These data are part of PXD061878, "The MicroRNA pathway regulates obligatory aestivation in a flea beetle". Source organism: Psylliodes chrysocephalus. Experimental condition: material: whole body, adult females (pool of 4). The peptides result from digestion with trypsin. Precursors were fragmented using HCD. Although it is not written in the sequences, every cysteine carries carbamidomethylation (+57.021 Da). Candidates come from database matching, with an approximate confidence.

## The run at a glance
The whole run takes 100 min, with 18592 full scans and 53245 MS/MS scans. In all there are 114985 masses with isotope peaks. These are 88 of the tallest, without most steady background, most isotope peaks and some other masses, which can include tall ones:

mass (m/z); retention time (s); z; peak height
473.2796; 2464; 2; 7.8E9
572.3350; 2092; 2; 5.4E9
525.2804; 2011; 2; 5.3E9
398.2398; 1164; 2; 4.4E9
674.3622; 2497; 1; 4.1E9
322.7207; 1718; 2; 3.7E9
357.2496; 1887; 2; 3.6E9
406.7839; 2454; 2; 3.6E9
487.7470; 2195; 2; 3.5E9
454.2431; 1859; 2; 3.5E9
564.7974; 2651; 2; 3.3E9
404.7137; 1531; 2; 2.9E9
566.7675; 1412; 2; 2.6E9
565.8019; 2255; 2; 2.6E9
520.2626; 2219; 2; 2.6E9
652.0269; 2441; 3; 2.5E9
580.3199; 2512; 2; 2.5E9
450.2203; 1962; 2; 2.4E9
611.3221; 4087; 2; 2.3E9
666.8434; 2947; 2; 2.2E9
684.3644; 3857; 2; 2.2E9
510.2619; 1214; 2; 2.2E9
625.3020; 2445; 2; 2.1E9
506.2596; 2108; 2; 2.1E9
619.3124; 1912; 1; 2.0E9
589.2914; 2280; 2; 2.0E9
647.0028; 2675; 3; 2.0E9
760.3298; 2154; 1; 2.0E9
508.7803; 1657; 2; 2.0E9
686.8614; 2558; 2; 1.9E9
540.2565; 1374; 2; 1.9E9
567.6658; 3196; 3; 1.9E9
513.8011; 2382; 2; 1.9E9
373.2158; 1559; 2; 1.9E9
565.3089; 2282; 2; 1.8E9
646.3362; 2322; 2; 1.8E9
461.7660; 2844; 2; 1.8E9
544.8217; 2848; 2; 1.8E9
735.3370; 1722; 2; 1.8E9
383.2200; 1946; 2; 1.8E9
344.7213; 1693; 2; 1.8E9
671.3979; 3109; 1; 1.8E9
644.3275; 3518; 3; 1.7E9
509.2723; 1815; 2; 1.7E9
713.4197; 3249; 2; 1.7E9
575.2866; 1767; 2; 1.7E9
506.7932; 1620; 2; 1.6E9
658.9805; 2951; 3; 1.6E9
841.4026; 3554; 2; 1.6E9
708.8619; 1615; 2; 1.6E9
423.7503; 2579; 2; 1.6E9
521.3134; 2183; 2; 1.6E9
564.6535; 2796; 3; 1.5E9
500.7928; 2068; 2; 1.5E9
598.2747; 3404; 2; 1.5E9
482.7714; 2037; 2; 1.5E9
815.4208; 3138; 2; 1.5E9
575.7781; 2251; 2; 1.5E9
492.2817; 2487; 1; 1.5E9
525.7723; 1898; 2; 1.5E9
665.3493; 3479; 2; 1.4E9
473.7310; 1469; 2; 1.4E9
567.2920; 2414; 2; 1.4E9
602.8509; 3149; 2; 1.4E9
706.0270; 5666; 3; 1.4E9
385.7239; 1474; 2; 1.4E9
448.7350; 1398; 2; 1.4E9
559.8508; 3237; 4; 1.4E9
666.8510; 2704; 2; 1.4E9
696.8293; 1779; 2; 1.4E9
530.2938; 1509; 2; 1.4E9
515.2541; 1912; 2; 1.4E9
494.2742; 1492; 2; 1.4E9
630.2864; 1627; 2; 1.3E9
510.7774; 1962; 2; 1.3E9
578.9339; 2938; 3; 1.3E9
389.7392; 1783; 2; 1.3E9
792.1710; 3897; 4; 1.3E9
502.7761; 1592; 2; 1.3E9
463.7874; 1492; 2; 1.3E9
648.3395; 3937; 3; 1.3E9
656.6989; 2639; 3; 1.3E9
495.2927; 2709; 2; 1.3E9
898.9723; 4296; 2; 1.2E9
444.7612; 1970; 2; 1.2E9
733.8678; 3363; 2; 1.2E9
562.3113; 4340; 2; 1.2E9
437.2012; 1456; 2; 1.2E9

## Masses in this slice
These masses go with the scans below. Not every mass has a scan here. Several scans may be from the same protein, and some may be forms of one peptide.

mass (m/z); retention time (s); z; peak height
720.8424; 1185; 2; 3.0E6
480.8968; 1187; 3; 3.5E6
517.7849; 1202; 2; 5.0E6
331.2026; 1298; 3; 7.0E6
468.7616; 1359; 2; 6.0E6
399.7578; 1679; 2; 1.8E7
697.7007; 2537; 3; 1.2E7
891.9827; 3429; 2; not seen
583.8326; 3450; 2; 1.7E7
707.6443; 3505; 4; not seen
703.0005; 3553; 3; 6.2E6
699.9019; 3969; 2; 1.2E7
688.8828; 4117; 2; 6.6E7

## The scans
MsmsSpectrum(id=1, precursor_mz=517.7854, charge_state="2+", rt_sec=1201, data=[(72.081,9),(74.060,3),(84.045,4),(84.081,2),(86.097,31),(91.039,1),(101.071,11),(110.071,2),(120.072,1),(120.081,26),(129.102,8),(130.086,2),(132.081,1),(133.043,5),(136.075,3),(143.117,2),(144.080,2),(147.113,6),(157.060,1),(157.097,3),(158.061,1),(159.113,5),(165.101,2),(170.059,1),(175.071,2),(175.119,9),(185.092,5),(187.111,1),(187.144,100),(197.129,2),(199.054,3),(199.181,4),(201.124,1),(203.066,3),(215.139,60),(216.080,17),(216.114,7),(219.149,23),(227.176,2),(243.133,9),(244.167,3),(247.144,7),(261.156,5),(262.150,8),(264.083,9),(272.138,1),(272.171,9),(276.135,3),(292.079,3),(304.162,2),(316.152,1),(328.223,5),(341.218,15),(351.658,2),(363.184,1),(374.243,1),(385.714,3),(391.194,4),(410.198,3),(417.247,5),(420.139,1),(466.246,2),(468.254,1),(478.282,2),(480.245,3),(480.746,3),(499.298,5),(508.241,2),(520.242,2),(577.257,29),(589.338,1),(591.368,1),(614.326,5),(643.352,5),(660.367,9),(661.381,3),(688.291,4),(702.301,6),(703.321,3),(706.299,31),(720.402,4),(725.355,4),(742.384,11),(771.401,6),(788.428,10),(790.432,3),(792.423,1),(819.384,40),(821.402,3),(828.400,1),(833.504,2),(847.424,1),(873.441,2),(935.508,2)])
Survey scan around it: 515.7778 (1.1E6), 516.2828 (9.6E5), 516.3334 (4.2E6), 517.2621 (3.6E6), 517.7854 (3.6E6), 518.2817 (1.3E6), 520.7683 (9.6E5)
Possible identities:
1. VFQANTLNK (0.99)
Protein: FAS1 domain-containing protein (PSYICH_LOCUS11310, A0A9P0D619)
Annotated peaks: 72.081: V immonium; 74.060: T immonium; 84.045: Q-17 immonium; 84.081: K-17 immonium; 86.097: L/I immonium; 101.071: Q immonium; 120.081: F immonium; 129.102: y1-18; 130.086: y1-17; 147.113: y1; 219.149: a2; 247.144: b2; 261.156: y2; 374.243: y3; 385.714: y7-18^2; 468.254: y8^2; 589.338: y5; 643.352: y6-17; 660.367: y6; 771.401: y7-17; 788.428: y7; 935.508: y8
Further peaks fit a co-eluting peptide: CMQDNLPR/2 at m/z 517.23, with 175.119: y1; 272.171: y2; 292.079: b2; 420.139: b3; 499.298: y4; 614.326: y5; 742.384: y6

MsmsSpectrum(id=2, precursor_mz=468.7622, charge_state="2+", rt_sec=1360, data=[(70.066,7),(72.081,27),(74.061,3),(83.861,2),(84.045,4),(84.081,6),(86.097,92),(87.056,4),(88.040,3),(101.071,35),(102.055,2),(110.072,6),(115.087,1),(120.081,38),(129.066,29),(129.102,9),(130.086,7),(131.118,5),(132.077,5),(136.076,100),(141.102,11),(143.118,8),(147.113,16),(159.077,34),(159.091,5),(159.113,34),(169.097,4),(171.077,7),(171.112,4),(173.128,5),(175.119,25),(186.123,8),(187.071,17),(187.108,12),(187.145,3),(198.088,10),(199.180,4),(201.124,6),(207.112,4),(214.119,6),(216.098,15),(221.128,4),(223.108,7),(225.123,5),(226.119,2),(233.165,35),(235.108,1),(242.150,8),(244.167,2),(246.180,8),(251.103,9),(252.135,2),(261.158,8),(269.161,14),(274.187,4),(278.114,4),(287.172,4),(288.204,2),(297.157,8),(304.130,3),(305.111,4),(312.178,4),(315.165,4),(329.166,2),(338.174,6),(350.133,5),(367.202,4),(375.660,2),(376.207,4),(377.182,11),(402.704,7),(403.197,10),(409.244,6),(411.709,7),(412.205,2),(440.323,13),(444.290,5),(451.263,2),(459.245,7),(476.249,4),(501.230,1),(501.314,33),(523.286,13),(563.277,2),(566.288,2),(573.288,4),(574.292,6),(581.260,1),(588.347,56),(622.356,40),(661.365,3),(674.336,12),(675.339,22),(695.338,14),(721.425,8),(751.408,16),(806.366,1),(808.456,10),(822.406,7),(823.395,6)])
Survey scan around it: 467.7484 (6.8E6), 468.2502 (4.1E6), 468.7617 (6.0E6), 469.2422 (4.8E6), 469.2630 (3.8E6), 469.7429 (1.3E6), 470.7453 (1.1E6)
Possible identities:
1. GASVVNYVK (0.99)
Protein: FAS1 domain-containing protein (PSYICH_LOCUS11310, A0A9P0D619)
Annotated peaks: 72.081: V immonium; 84.081: K-17 immonium; 87.056: N immonium; 101.071: a2; 129.066: b2; 129.102: y1-18; 130.086: y1-17; 136.076: Y immonium; 147.113: y1; 198.088: b3-18; 216.098: b3; 246.180: y2; 287.172: a4; 297.157: b4-18; 315.165: b4; 377.182: internal VNY; 409.244: y3; 476.249: internal VVNY; 523.286: y4; 622.356: y5; 721.425: y6; 808.456: y7

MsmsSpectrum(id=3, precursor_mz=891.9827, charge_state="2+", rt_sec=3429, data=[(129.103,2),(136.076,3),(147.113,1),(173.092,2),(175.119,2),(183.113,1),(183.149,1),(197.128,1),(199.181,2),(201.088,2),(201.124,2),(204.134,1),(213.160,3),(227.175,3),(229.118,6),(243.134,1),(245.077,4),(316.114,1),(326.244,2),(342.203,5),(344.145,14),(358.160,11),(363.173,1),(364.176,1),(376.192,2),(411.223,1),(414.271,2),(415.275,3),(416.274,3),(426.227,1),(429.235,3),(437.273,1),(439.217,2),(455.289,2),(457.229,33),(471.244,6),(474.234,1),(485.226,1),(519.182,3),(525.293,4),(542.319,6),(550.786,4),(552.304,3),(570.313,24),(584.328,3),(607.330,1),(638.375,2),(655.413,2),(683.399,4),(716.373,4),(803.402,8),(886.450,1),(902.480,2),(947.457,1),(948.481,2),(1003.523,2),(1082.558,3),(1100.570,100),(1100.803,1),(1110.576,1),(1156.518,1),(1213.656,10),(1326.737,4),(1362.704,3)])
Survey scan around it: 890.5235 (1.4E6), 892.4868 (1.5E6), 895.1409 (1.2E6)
Possible identities:
1. IDEVLIPTVSPSGVSNR (0.99)
Protein: FAS1 domain-containing protein (PSYICH_LOCUS11310, A0A9P0D619)
Annotated peaks: 175.119: y1; 199.181: internal LI-28; 201.124: a2; 213.160: internal VL; 227.175: internal LI; 229.118: b2; 245.077: internal DE; 326.244: internal VLI; 342.203: internal EVL; 344.145: internal DEV; 358.160: b3; 376.192: y3; 429.235: a4; 439.217: b4-18; 455.289: internal EVLI; 457.229: b4; 542.319: a5; 550.786: y11^2; 552.304: b5-18; 570.313: b5; 607.330: y12^2; 683.399: b6; 716.373: y7; 803.402: y8; 902.480: y9; 1003.523: y10; 1082.558: y11-18; 1100.570: y11; 1213.656: y12; 1326.737: y13

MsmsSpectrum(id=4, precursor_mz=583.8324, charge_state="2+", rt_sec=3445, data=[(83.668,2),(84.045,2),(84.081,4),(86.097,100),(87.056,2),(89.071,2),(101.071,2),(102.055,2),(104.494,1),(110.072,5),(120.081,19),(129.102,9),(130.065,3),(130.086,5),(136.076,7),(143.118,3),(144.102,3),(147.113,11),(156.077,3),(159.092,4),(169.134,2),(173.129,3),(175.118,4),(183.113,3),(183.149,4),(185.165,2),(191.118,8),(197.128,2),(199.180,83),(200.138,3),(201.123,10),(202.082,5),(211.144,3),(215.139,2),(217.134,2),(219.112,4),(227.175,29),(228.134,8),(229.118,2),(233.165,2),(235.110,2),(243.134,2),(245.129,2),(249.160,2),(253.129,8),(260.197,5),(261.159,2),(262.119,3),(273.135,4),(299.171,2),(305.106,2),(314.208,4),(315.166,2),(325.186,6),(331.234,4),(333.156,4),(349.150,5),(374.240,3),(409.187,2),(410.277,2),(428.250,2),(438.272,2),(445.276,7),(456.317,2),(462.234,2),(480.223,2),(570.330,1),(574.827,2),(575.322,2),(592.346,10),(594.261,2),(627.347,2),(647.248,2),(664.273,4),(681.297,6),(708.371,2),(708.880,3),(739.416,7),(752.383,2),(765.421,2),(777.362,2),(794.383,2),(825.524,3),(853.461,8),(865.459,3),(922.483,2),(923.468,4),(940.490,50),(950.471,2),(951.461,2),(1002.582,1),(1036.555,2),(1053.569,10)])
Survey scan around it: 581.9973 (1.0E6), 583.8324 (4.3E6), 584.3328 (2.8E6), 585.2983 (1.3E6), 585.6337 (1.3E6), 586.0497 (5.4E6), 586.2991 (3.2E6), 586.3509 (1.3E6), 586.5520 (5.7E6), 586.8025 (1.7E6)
Possible identities:
1. ILSNFFNAIK (0.99)
Protein: FAS1 domain-containing protein (PSYICH_LOCUS11310, A0A9P0D619)
Annotated peaks: 84.081: K-17 immonium; 86.097: L/I immonium; 87.056: N immonium; 120.081: F immonium; 129.102: y1-18; 130.086: y1-17; 147.113: y1; 173.129: internal LS-28; 183.113: internal LS-18; 199.180: a2; 201.123: internal LS; 202.082: internal SN; 227.175: b2; 260.197: y2; 262.119: internal NF; 299.171: internal NAI; 314.208: b3; 315.166: internal LSN; 331.234: y3; 333.156: internal FNA; 349.150: internal SNF; 409.187: internal NFF; 428.250: b4; 445.276: y4; 462.234: y8-17^2; 480.223: internal FFNA; 574.827: precursor-18^2; 575.322: b5; 592.346: y5; 739.416: y6; 853.461: y7; 922.483: y8-18; 923.468: y8-17; 940.490: y8; 1036.555: y9-17; 1053.569: y9

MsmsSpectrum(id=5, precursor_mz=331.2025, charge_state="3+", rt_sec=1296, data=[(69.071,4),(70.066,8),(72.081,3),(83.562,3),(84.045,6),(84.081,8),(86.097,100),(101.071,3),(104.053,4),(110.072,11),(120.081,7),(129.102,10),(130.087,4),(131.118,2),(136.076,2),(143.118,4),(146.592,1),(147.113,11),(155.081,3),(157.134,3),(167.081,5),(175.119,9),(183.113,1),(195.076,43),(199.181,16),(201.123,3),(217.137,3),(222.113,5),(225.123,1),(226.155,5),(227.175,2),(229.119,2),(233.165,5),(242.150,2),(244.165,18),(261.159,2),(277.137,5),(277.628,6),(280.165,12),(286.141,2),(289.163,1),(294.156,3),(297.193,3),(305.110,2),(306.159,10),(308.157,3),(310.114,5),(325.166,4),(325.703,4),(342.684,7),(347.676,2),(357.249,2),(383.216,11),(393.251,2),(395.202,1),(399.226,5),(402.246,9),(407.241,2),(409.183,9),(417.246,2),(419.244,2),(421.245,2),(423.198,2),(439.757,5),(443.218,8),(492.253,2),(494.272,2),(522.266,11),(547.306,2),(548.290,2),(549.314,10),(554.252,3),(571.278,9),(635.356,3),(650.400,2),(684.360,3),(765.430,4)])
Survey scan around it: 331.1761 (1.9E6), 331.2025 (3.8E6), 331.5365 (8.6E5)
Possible identities:
1. IIDGHVIPK (0.99)
Protein: FAS1 domain-containing protein (PSYICH_LOCUS11310, A0A9P0D619)
Annotated peaks: 70.066: P immonium; 72.081: V immonium; 84.081: K-17 immonium; 86.097: L/I immonium; 110.072: H immonium; 129.102: y1-18; 130.087: y1-17; 147.113: y1; 199.181: a2; 201.123: internal ID-28; 226.155: y2-18; 227.175: b2; 229.119: internal ID; 244.165: y2; 286.141: internal IDG; 294.156: internal GHV; 297.193: y5^2; 310.114: internal DGH; 325.703: y6^2; 357.249: y3; 383.216: y7^2; 399.226: b4; 407.241: internal GHVI; 409.183: internal DGHV; 423.198: internal IDGH; 439.757: y8^2; 635.356: b6; 650.400: y6; 765.430: y7

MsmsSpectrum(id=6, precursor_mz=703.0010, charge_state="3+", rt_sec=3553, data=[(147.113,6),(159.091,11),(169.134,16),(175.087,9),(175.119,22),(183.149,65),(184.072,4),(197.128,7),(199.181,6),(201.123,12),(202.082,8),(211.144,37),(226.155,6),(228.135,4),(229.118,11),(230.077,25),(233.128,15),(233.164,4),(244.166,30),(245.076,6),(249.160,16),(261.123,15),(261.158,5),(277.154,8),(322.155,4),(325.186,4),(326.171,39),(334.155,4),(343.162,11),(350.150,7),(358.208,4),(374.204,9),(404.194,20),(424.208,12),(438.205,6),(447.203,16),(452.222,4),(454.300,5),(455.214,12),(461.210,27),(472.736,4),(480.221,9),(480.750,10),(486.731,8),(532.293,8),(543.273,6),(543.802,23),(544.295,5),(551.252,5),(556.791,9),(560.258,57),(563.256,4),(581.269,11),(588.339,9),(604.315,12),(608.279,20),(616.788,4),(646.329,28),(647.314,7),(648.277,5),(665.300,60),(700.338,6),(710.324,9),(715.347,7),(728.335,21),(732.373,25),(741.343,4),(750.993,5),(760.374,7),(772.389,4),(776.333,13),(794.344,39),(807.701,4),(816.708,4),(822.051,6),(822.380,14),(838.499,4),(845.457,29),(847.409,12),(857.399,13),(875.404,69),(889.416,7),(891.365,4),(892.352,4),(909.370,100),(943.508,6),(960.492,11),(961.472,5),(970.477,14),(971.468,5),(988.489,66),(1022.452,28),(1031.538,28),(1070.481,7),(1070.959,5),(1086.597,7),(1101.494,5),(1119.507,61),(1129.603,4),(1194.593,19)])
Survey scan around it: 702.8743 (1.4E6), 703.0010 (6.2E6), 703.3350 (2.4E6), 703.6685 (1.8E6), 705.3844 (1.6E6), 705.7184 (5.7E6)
Possible identities:
1. VEGGHTFFIPIDEGFGNDR (0.99)
Protein: FAS1 domain-containing protein (PSYICH_LOCUS11310, A0A9P0D619)
Annotated peaks: 175.119: y1; 183.149: internal IP-28; 201.123: a2; 202.082: internal ND-28; 211.144: internal IP; 229.118: b2; 230.077: internal ND; 233.164: internal FI-28; 245.076: internal DE; 261.158: internal FI; 326.171: internal PID; 343.162: b4; 438.205: b8^2; 452.222: a5; 455.214: internal PIDE; 461.210: y4; 480.221: b5; 543.273: b10^2; 551.252: y10-18^2; 560.258: y10^2; 563.256: b6-18; 581.269: b6; 608.279: y5; 648.277: y6-17; 665.300: y6; 700.338: a7; 710.324: b7-18; 728.335: b7; 776.333: y7-18; 794.344: y7; 847.409: a8; 857.399: b8-18; 875.404: b8; 891.365: y8-18; 892.352: y8-17; 909.370: y8; 960.492: a9; 970.477: b9-18; 988.489: b9; 1022.452: y9; 1101.494: y10-18; 1119.507: y10

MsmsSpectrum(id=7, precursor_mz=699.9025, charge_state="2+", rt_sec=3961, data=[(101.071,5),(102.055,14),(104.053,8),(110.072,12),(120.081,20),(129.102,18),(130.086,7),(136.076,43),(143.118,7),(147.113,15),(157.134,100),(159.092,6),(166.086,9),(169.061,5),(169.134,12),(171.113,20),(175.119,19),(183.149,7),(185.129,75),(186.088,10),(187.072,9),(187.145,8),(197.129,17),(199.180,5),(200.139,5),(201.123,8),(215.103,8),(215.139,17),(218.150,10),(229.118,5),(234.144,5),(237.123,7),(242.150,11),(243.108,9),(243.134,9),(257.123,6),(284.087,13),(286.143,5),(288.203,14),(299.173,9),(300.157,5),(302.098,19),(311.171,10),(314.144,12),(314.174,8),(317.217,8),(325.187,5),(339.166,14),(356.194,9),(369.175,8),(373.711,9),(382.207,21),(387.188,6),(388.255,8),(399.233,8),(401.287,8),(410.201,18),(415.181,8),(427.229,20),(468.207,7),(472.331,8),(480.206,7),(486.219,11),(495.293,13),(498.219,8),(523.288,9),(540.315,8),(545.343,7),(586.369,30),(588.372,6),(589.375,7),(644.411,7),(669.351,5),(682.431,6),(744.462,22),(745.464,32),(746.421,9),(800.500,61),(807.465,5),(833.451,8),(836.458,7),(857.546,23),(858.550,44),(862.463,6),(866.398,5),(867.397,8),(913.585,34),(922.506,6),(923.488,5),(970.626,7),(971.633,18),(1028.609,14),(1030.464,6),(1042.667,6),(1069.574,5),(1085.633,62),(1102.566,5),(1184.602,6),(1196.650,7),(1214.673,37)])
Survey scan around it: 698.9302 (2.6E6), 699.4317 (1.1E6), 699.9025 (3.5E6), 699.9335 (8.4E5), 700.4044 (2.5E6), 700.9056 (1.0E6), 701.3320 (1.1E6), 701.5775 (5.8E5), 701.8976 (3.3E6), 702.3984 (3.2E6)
Possible identities:
1. ALEGDLTLNAILR (0.99)
Protein: FAS1 domain-containing protein (PSYICH_LOCUS11310, A0A9P0D619)
Annotated peaks: 102.055: E immonium; 157.134: a2; 175.119: y1; 185.129: b2; 284.087: internal EGD-18; 288.203: y2; 299.173: internal LNA; 300.157: internal LEG; 302.098: internal EGD; 314.174: b3; 387.188: internal GDLT; 401.287: y3; 415.181: internal LEGD; 468.207: b5-18; 486.219: b5; 586.369: y5; 682.431: y6-17; 800.500: y7; 913.585: y8; 1028.609: y9; 1085.633: y10; 1214.673: y11

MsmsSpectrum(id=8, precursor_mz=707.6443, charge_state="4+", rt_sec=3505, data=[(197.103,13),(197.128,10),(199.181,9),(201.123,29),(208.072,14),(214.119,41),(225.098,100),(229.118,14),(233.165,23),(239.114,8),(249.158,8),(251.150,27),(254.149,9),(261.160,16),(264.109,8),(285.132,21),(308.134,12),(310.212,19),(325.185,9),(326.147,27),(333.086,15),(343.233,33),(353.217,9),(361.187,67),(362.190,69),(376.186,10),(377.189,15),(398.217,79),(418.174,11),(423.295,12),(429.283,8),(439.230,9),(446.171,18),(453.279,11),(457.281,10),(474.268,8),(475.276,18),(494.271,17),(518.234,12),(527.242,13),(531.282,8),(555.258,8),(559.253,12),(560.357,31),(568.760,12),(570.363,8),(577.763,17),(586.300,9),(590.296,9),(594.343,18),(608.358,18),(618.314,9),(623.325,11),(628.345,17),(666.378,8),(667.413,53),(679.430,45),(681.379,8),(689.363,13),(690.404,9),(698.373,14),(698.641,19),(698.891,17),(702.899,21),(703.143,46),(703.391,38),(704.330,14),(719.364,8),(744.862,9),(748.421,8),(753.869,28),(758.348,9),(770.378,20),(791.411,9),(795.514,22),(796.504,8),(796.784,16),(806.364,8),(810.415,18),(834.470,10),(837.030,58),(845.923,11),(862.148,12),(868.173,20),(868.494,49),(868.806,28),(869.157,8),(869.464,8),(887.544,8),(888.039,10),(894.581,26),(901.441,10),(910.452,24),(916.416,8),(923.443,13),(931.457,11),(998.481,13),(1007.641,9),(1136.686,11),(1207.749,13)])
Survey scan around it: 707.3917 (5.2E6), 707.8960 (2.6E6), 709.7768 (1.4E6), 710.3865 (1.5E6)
Possible identities:
1. SHTLFGDGTHTPGVVLAEIVKPNIPVK with an M+1 precursor (0.99)
Protein: FAS1 domain-containing protein (PSYICH_LOCUS11310, A0A9P0D619)
Annotated peaks: 197.103: a2; 225.098: b2; 254.149: internal PGV; 308.134: b3-18; 310.212: internal IPV; 325.185: internal PNI; 326.147: b3; 343.233: y3; 353.217: internal PGVV; 439.230: b4; 453.279: internal KPNI; 518.234: b10-18^2; 527.242: b10^2; 568.760: b11-18^2; 570.363: y5; 577.763: b11^2; 586.300: b5; 667.413: y6; 690.404: y20^3; 702.899: precursor-18^4; 703.143: precursor-17^4; 703.391: precursor-17^4 iso1; 704.330: b14^2; 744.862: b15-18^2; 753.869: b15^2; 758.348: b7; 795.514: y7; 796.784: y23^3; 810.415: b16^2; 834.470: y24^3; 837.030: y16^2; 845.923: b17^2; 868.173: y25^3; 887.544: y17^2; 888.039: y17^2 iso1; 894.581: y8; 901.441: b18-18^2; 910.452: b18^2; 916.416: b9; 1136.686: y10; 1207.749: y11

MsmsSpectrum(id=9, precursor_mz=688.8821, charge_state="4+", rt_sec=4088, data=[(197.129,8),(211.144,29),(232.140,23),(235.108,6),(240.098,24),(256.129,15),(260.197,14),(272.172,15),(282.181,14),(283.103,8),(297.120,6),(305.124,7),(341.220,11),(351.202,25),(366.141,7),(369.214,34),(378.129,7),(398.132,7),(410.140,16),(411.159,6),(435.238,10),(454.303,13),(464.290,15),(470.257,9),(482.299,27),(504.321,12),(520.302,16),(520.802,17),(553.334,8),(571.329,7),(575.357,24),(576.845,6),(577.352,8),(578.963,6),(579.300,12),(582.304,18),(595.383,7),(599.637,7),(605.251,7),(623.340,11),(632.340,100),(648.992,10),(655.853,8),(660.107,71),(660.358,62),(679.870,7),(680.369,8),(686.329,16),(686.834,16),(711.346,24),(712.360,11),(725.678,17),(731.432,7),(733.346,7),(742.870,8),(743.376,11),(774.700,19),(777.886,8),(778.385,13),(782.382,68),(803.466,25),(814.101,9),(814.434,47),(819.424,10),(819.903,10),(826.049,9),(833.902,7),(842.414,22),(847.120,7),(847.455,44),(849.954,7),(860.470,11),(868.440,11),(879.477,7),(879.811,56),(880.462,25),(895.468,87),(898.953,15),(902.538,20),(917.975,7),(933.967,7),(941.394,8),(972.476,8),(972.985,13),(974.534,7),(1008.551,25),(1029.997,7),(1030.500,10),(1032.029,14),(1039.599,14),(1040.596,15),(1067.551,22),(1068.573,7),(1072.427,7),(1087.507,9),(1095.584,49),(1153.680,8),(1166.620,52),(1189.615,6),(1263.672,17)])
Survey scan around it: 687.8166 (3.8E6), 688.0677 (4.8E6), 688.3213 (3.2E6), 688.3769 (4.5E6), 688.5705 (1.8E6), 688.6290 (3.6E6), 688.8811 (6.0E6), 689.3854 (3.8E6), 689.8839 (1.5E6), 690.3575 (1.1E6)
Possible identities:
1. IPVFRPNVECTNGIIHVIDAPFLK with an M+3 precursor (0.80)
2. IPVFRPNVECTN[+0.9840]GIIHVIDAPFLK with an M+2 precursor (0.05)
Protein: FAS1 domain-containing protein (PSYICH_LOCUS11310, A0A9P0D619)
Annotated peaks (top candidate): 211.144: b2; 260.197: y2; 504.321: y4; 520.302: y9^2; 520.802: y9^2 iso1; 575.357: y5; 576.845: y10^2; 577.352: y10^2 iso1; 742.870: b13^2; 743.376: b13^2 iso1; 803.466: y7; 814.101: y21^3; 814.434: y21^3 iso1; 847.120: y22^3; 847.455: b15-17^2; 879.477: y23^3; 879.811: y23^3 iso1; 902.538: y8; 1039.599: y9; 1040.596: y9 iso1

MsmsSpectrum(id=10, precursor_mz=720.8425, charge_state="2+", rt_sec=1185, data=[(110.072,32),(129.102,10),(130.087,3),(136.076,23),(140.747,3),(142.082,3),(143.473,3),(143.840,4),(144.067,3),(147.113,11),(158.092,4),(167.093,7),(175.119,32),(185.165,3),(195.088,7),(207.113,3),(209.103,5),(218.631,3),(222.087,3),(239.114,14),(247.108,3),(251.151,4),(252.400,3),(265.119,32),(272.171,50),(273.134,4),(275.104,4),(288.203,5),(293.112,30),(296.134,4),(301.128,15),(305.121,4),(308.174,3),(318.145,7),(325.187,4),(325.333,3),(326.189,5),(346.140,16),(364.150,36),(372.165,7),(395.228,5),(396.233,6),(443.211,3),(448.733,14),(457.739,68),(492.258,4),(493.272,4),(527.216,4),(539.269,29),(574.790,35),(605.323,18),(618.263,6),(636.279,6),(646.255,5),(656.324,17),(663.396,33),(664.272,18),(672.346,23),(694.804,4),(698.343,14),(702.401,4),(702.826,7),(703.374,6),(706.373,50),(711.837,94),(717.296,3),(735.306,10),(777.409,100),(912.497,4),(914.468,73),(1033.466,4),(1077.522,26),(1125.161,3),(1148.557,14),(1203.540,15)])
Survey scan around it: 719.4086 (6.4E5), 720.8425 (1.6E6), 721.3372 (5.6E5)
Possible identities:
1. EYAYHATSTLER (0.98)
Protein: FAS1 domain-containing protein (PSYICH_LOCUS11310, A0A9P0D619)
Annotated peaks: 110.072: H immonium; 136.076: Y immonium; 158.092: y1-17; 175.119: y1; 209.103: internal HA; 265.119: a2; 273.134: internal YH-28; 275.104: b2-18; 293.112: b2; 301.128: internal YH; 346.140: b3-18; 364.150: b3; 372.165: internal AYH; 448.733: y8-18^2; 457.739: y8^2; 527.216: b4; 539.269: y9^2; 574.790: y10^2; 605.323: y5; 636.279: a5; 646.255: b5-18; 656.324: y11^2; 664.272: b5; 706.373: y6; 711.837: precursor-18^2; 717.296: b6-18; 735.306: b6; 777.409: y7; 914.468: y8; 1077.522: y9; 1148.557: y10

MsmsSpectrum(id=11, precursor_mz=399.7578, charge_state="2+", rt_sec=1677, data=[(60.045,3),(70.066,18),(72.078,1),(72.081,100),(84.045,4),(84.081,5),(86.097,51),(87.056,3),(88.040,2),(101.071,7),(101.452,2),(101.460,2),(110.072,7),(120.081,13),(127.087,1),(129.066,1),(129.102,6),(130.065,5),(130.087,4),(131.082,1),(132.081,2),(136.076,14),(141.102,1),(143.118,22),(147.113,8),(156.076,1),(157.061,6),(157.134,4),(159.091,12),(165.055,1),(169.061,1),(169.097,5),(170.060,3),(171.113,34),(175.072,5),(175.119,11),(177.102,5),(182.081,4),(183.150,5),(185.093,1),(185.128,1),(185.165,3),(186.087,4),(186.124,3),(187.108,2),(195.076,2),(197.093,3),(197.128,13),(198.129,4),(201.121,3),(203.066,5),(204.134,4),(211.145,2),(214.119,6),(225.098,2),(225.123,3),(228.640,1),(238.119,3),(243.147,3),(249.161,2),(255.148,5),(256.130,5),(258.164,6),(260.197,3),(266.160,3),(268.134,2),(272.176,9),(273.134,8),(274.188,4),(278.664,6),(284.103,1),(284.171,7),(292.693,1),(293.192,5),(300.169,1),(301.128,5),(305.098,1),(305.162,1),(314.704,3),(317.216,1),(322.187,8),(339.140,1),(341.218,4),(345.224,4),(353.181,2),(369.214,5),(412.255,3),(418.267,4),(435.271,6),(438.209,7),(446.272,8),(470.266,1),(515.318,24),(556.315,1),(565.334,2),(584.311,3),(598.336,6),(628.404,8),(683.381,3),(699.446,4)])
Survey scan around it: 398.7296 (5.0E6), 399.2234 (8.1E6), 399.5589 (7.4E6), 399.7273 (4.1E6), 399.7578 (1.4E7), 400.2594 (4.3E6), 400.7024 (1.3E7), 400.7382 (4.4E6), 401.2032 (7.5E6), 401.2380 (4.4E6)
Possible identities:
1. VALPSAIK (0.99)
Protein: FAS1 domain-containing protein (PSYICH_LOCUS11310, A0A9P0D619)
Annotated peaks: 60.045: S immonium; 70.066: P immonium; 72.081: V immonium; 84.081: K-17 immonium; 86.097: L/I immonium; 129.102: y1-18; 130.087: y1-17; 143.118: a2; 147.113: y1; 157.134: internal AL-28; 171.113: b2; 183.150: internal LP-28; 185.093: internal PS; 185.128: internal AL; 201.121: y4-17^2; 211.145: internal LP; 238.119: internal PSA-18; 249.161: y5-18^2; 256.130: internal PSA; 258.164: y5^2; 260.197: y2; 314.704: y6^2; 341.218: y7-18^2; 369.214: internal ALPS; 418.267: y4; 515.318: y5; 628.404: y6; 699.446: y7

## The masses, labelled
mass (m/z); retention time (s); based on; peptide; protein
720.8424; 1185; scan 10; EYAYHATSTLER; FAS1 domain-containing protein (A0A9P0D619)
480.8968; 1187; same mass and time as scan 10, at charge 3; EYAYHATSTLER; FAS1 domain-containing protein (A0A9P0D619)
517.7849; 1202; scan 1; VFQANTLNK; FAS1 domain-containing protein (A0A9P0D619)
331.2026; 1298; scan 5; IIDGHVIPK; FAS1 domain-containing protein (A0A9P0D619)
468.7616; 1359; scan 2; GASVVNYVK; FAS1 domain-containing protein (A0A9P0D619)
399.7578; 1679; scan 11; VALPSAIK; FAS1 domain-containing protein (A0A9P0D619)
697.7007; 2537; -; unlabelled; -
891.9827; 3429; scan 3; IDEVLIPTVSPSGVSNR; FAS1 domain-containing protein (A0A9P0D619)
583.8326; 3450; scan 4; ILSNFFNAIK; FAS1 domain-containing protein (A0A9P0D619)
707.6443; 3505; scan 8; SHTLFGDGTHTPGVVLAEIVKPNIPVK with an M+1 precursor; FAS1 domain-containing protein (A0A9P0D619)
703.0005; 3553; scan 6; VEGGHTFFIPIDEGFGNDR; FAS1 domain-containing protein (A0A9P0D619)
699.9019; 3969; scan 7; ALEGDLTLNAILR; FAS1 domain-containing protein (A0A9P0D619)
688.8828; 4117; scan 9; IPVFRPNVECTNGIIHVIDAPFLK with an M+3 precursor (uncertain); FAS1 domain-containing protein (A0A9P0D619)

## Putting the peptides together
- Scans 1, 2, 3, 4, 5, 6, 7, 8, 9, 10 and 11: 11 peptides of FAS1 domain-containing protein (PSYICH_LOCUS11310, A0A9P0D619). These scans cover residues 4-20, 64-82, 90-98, 134-169, 243-252, 280-292, 324-332, 434-441, 447-458 and 529-552 of its 579 residues.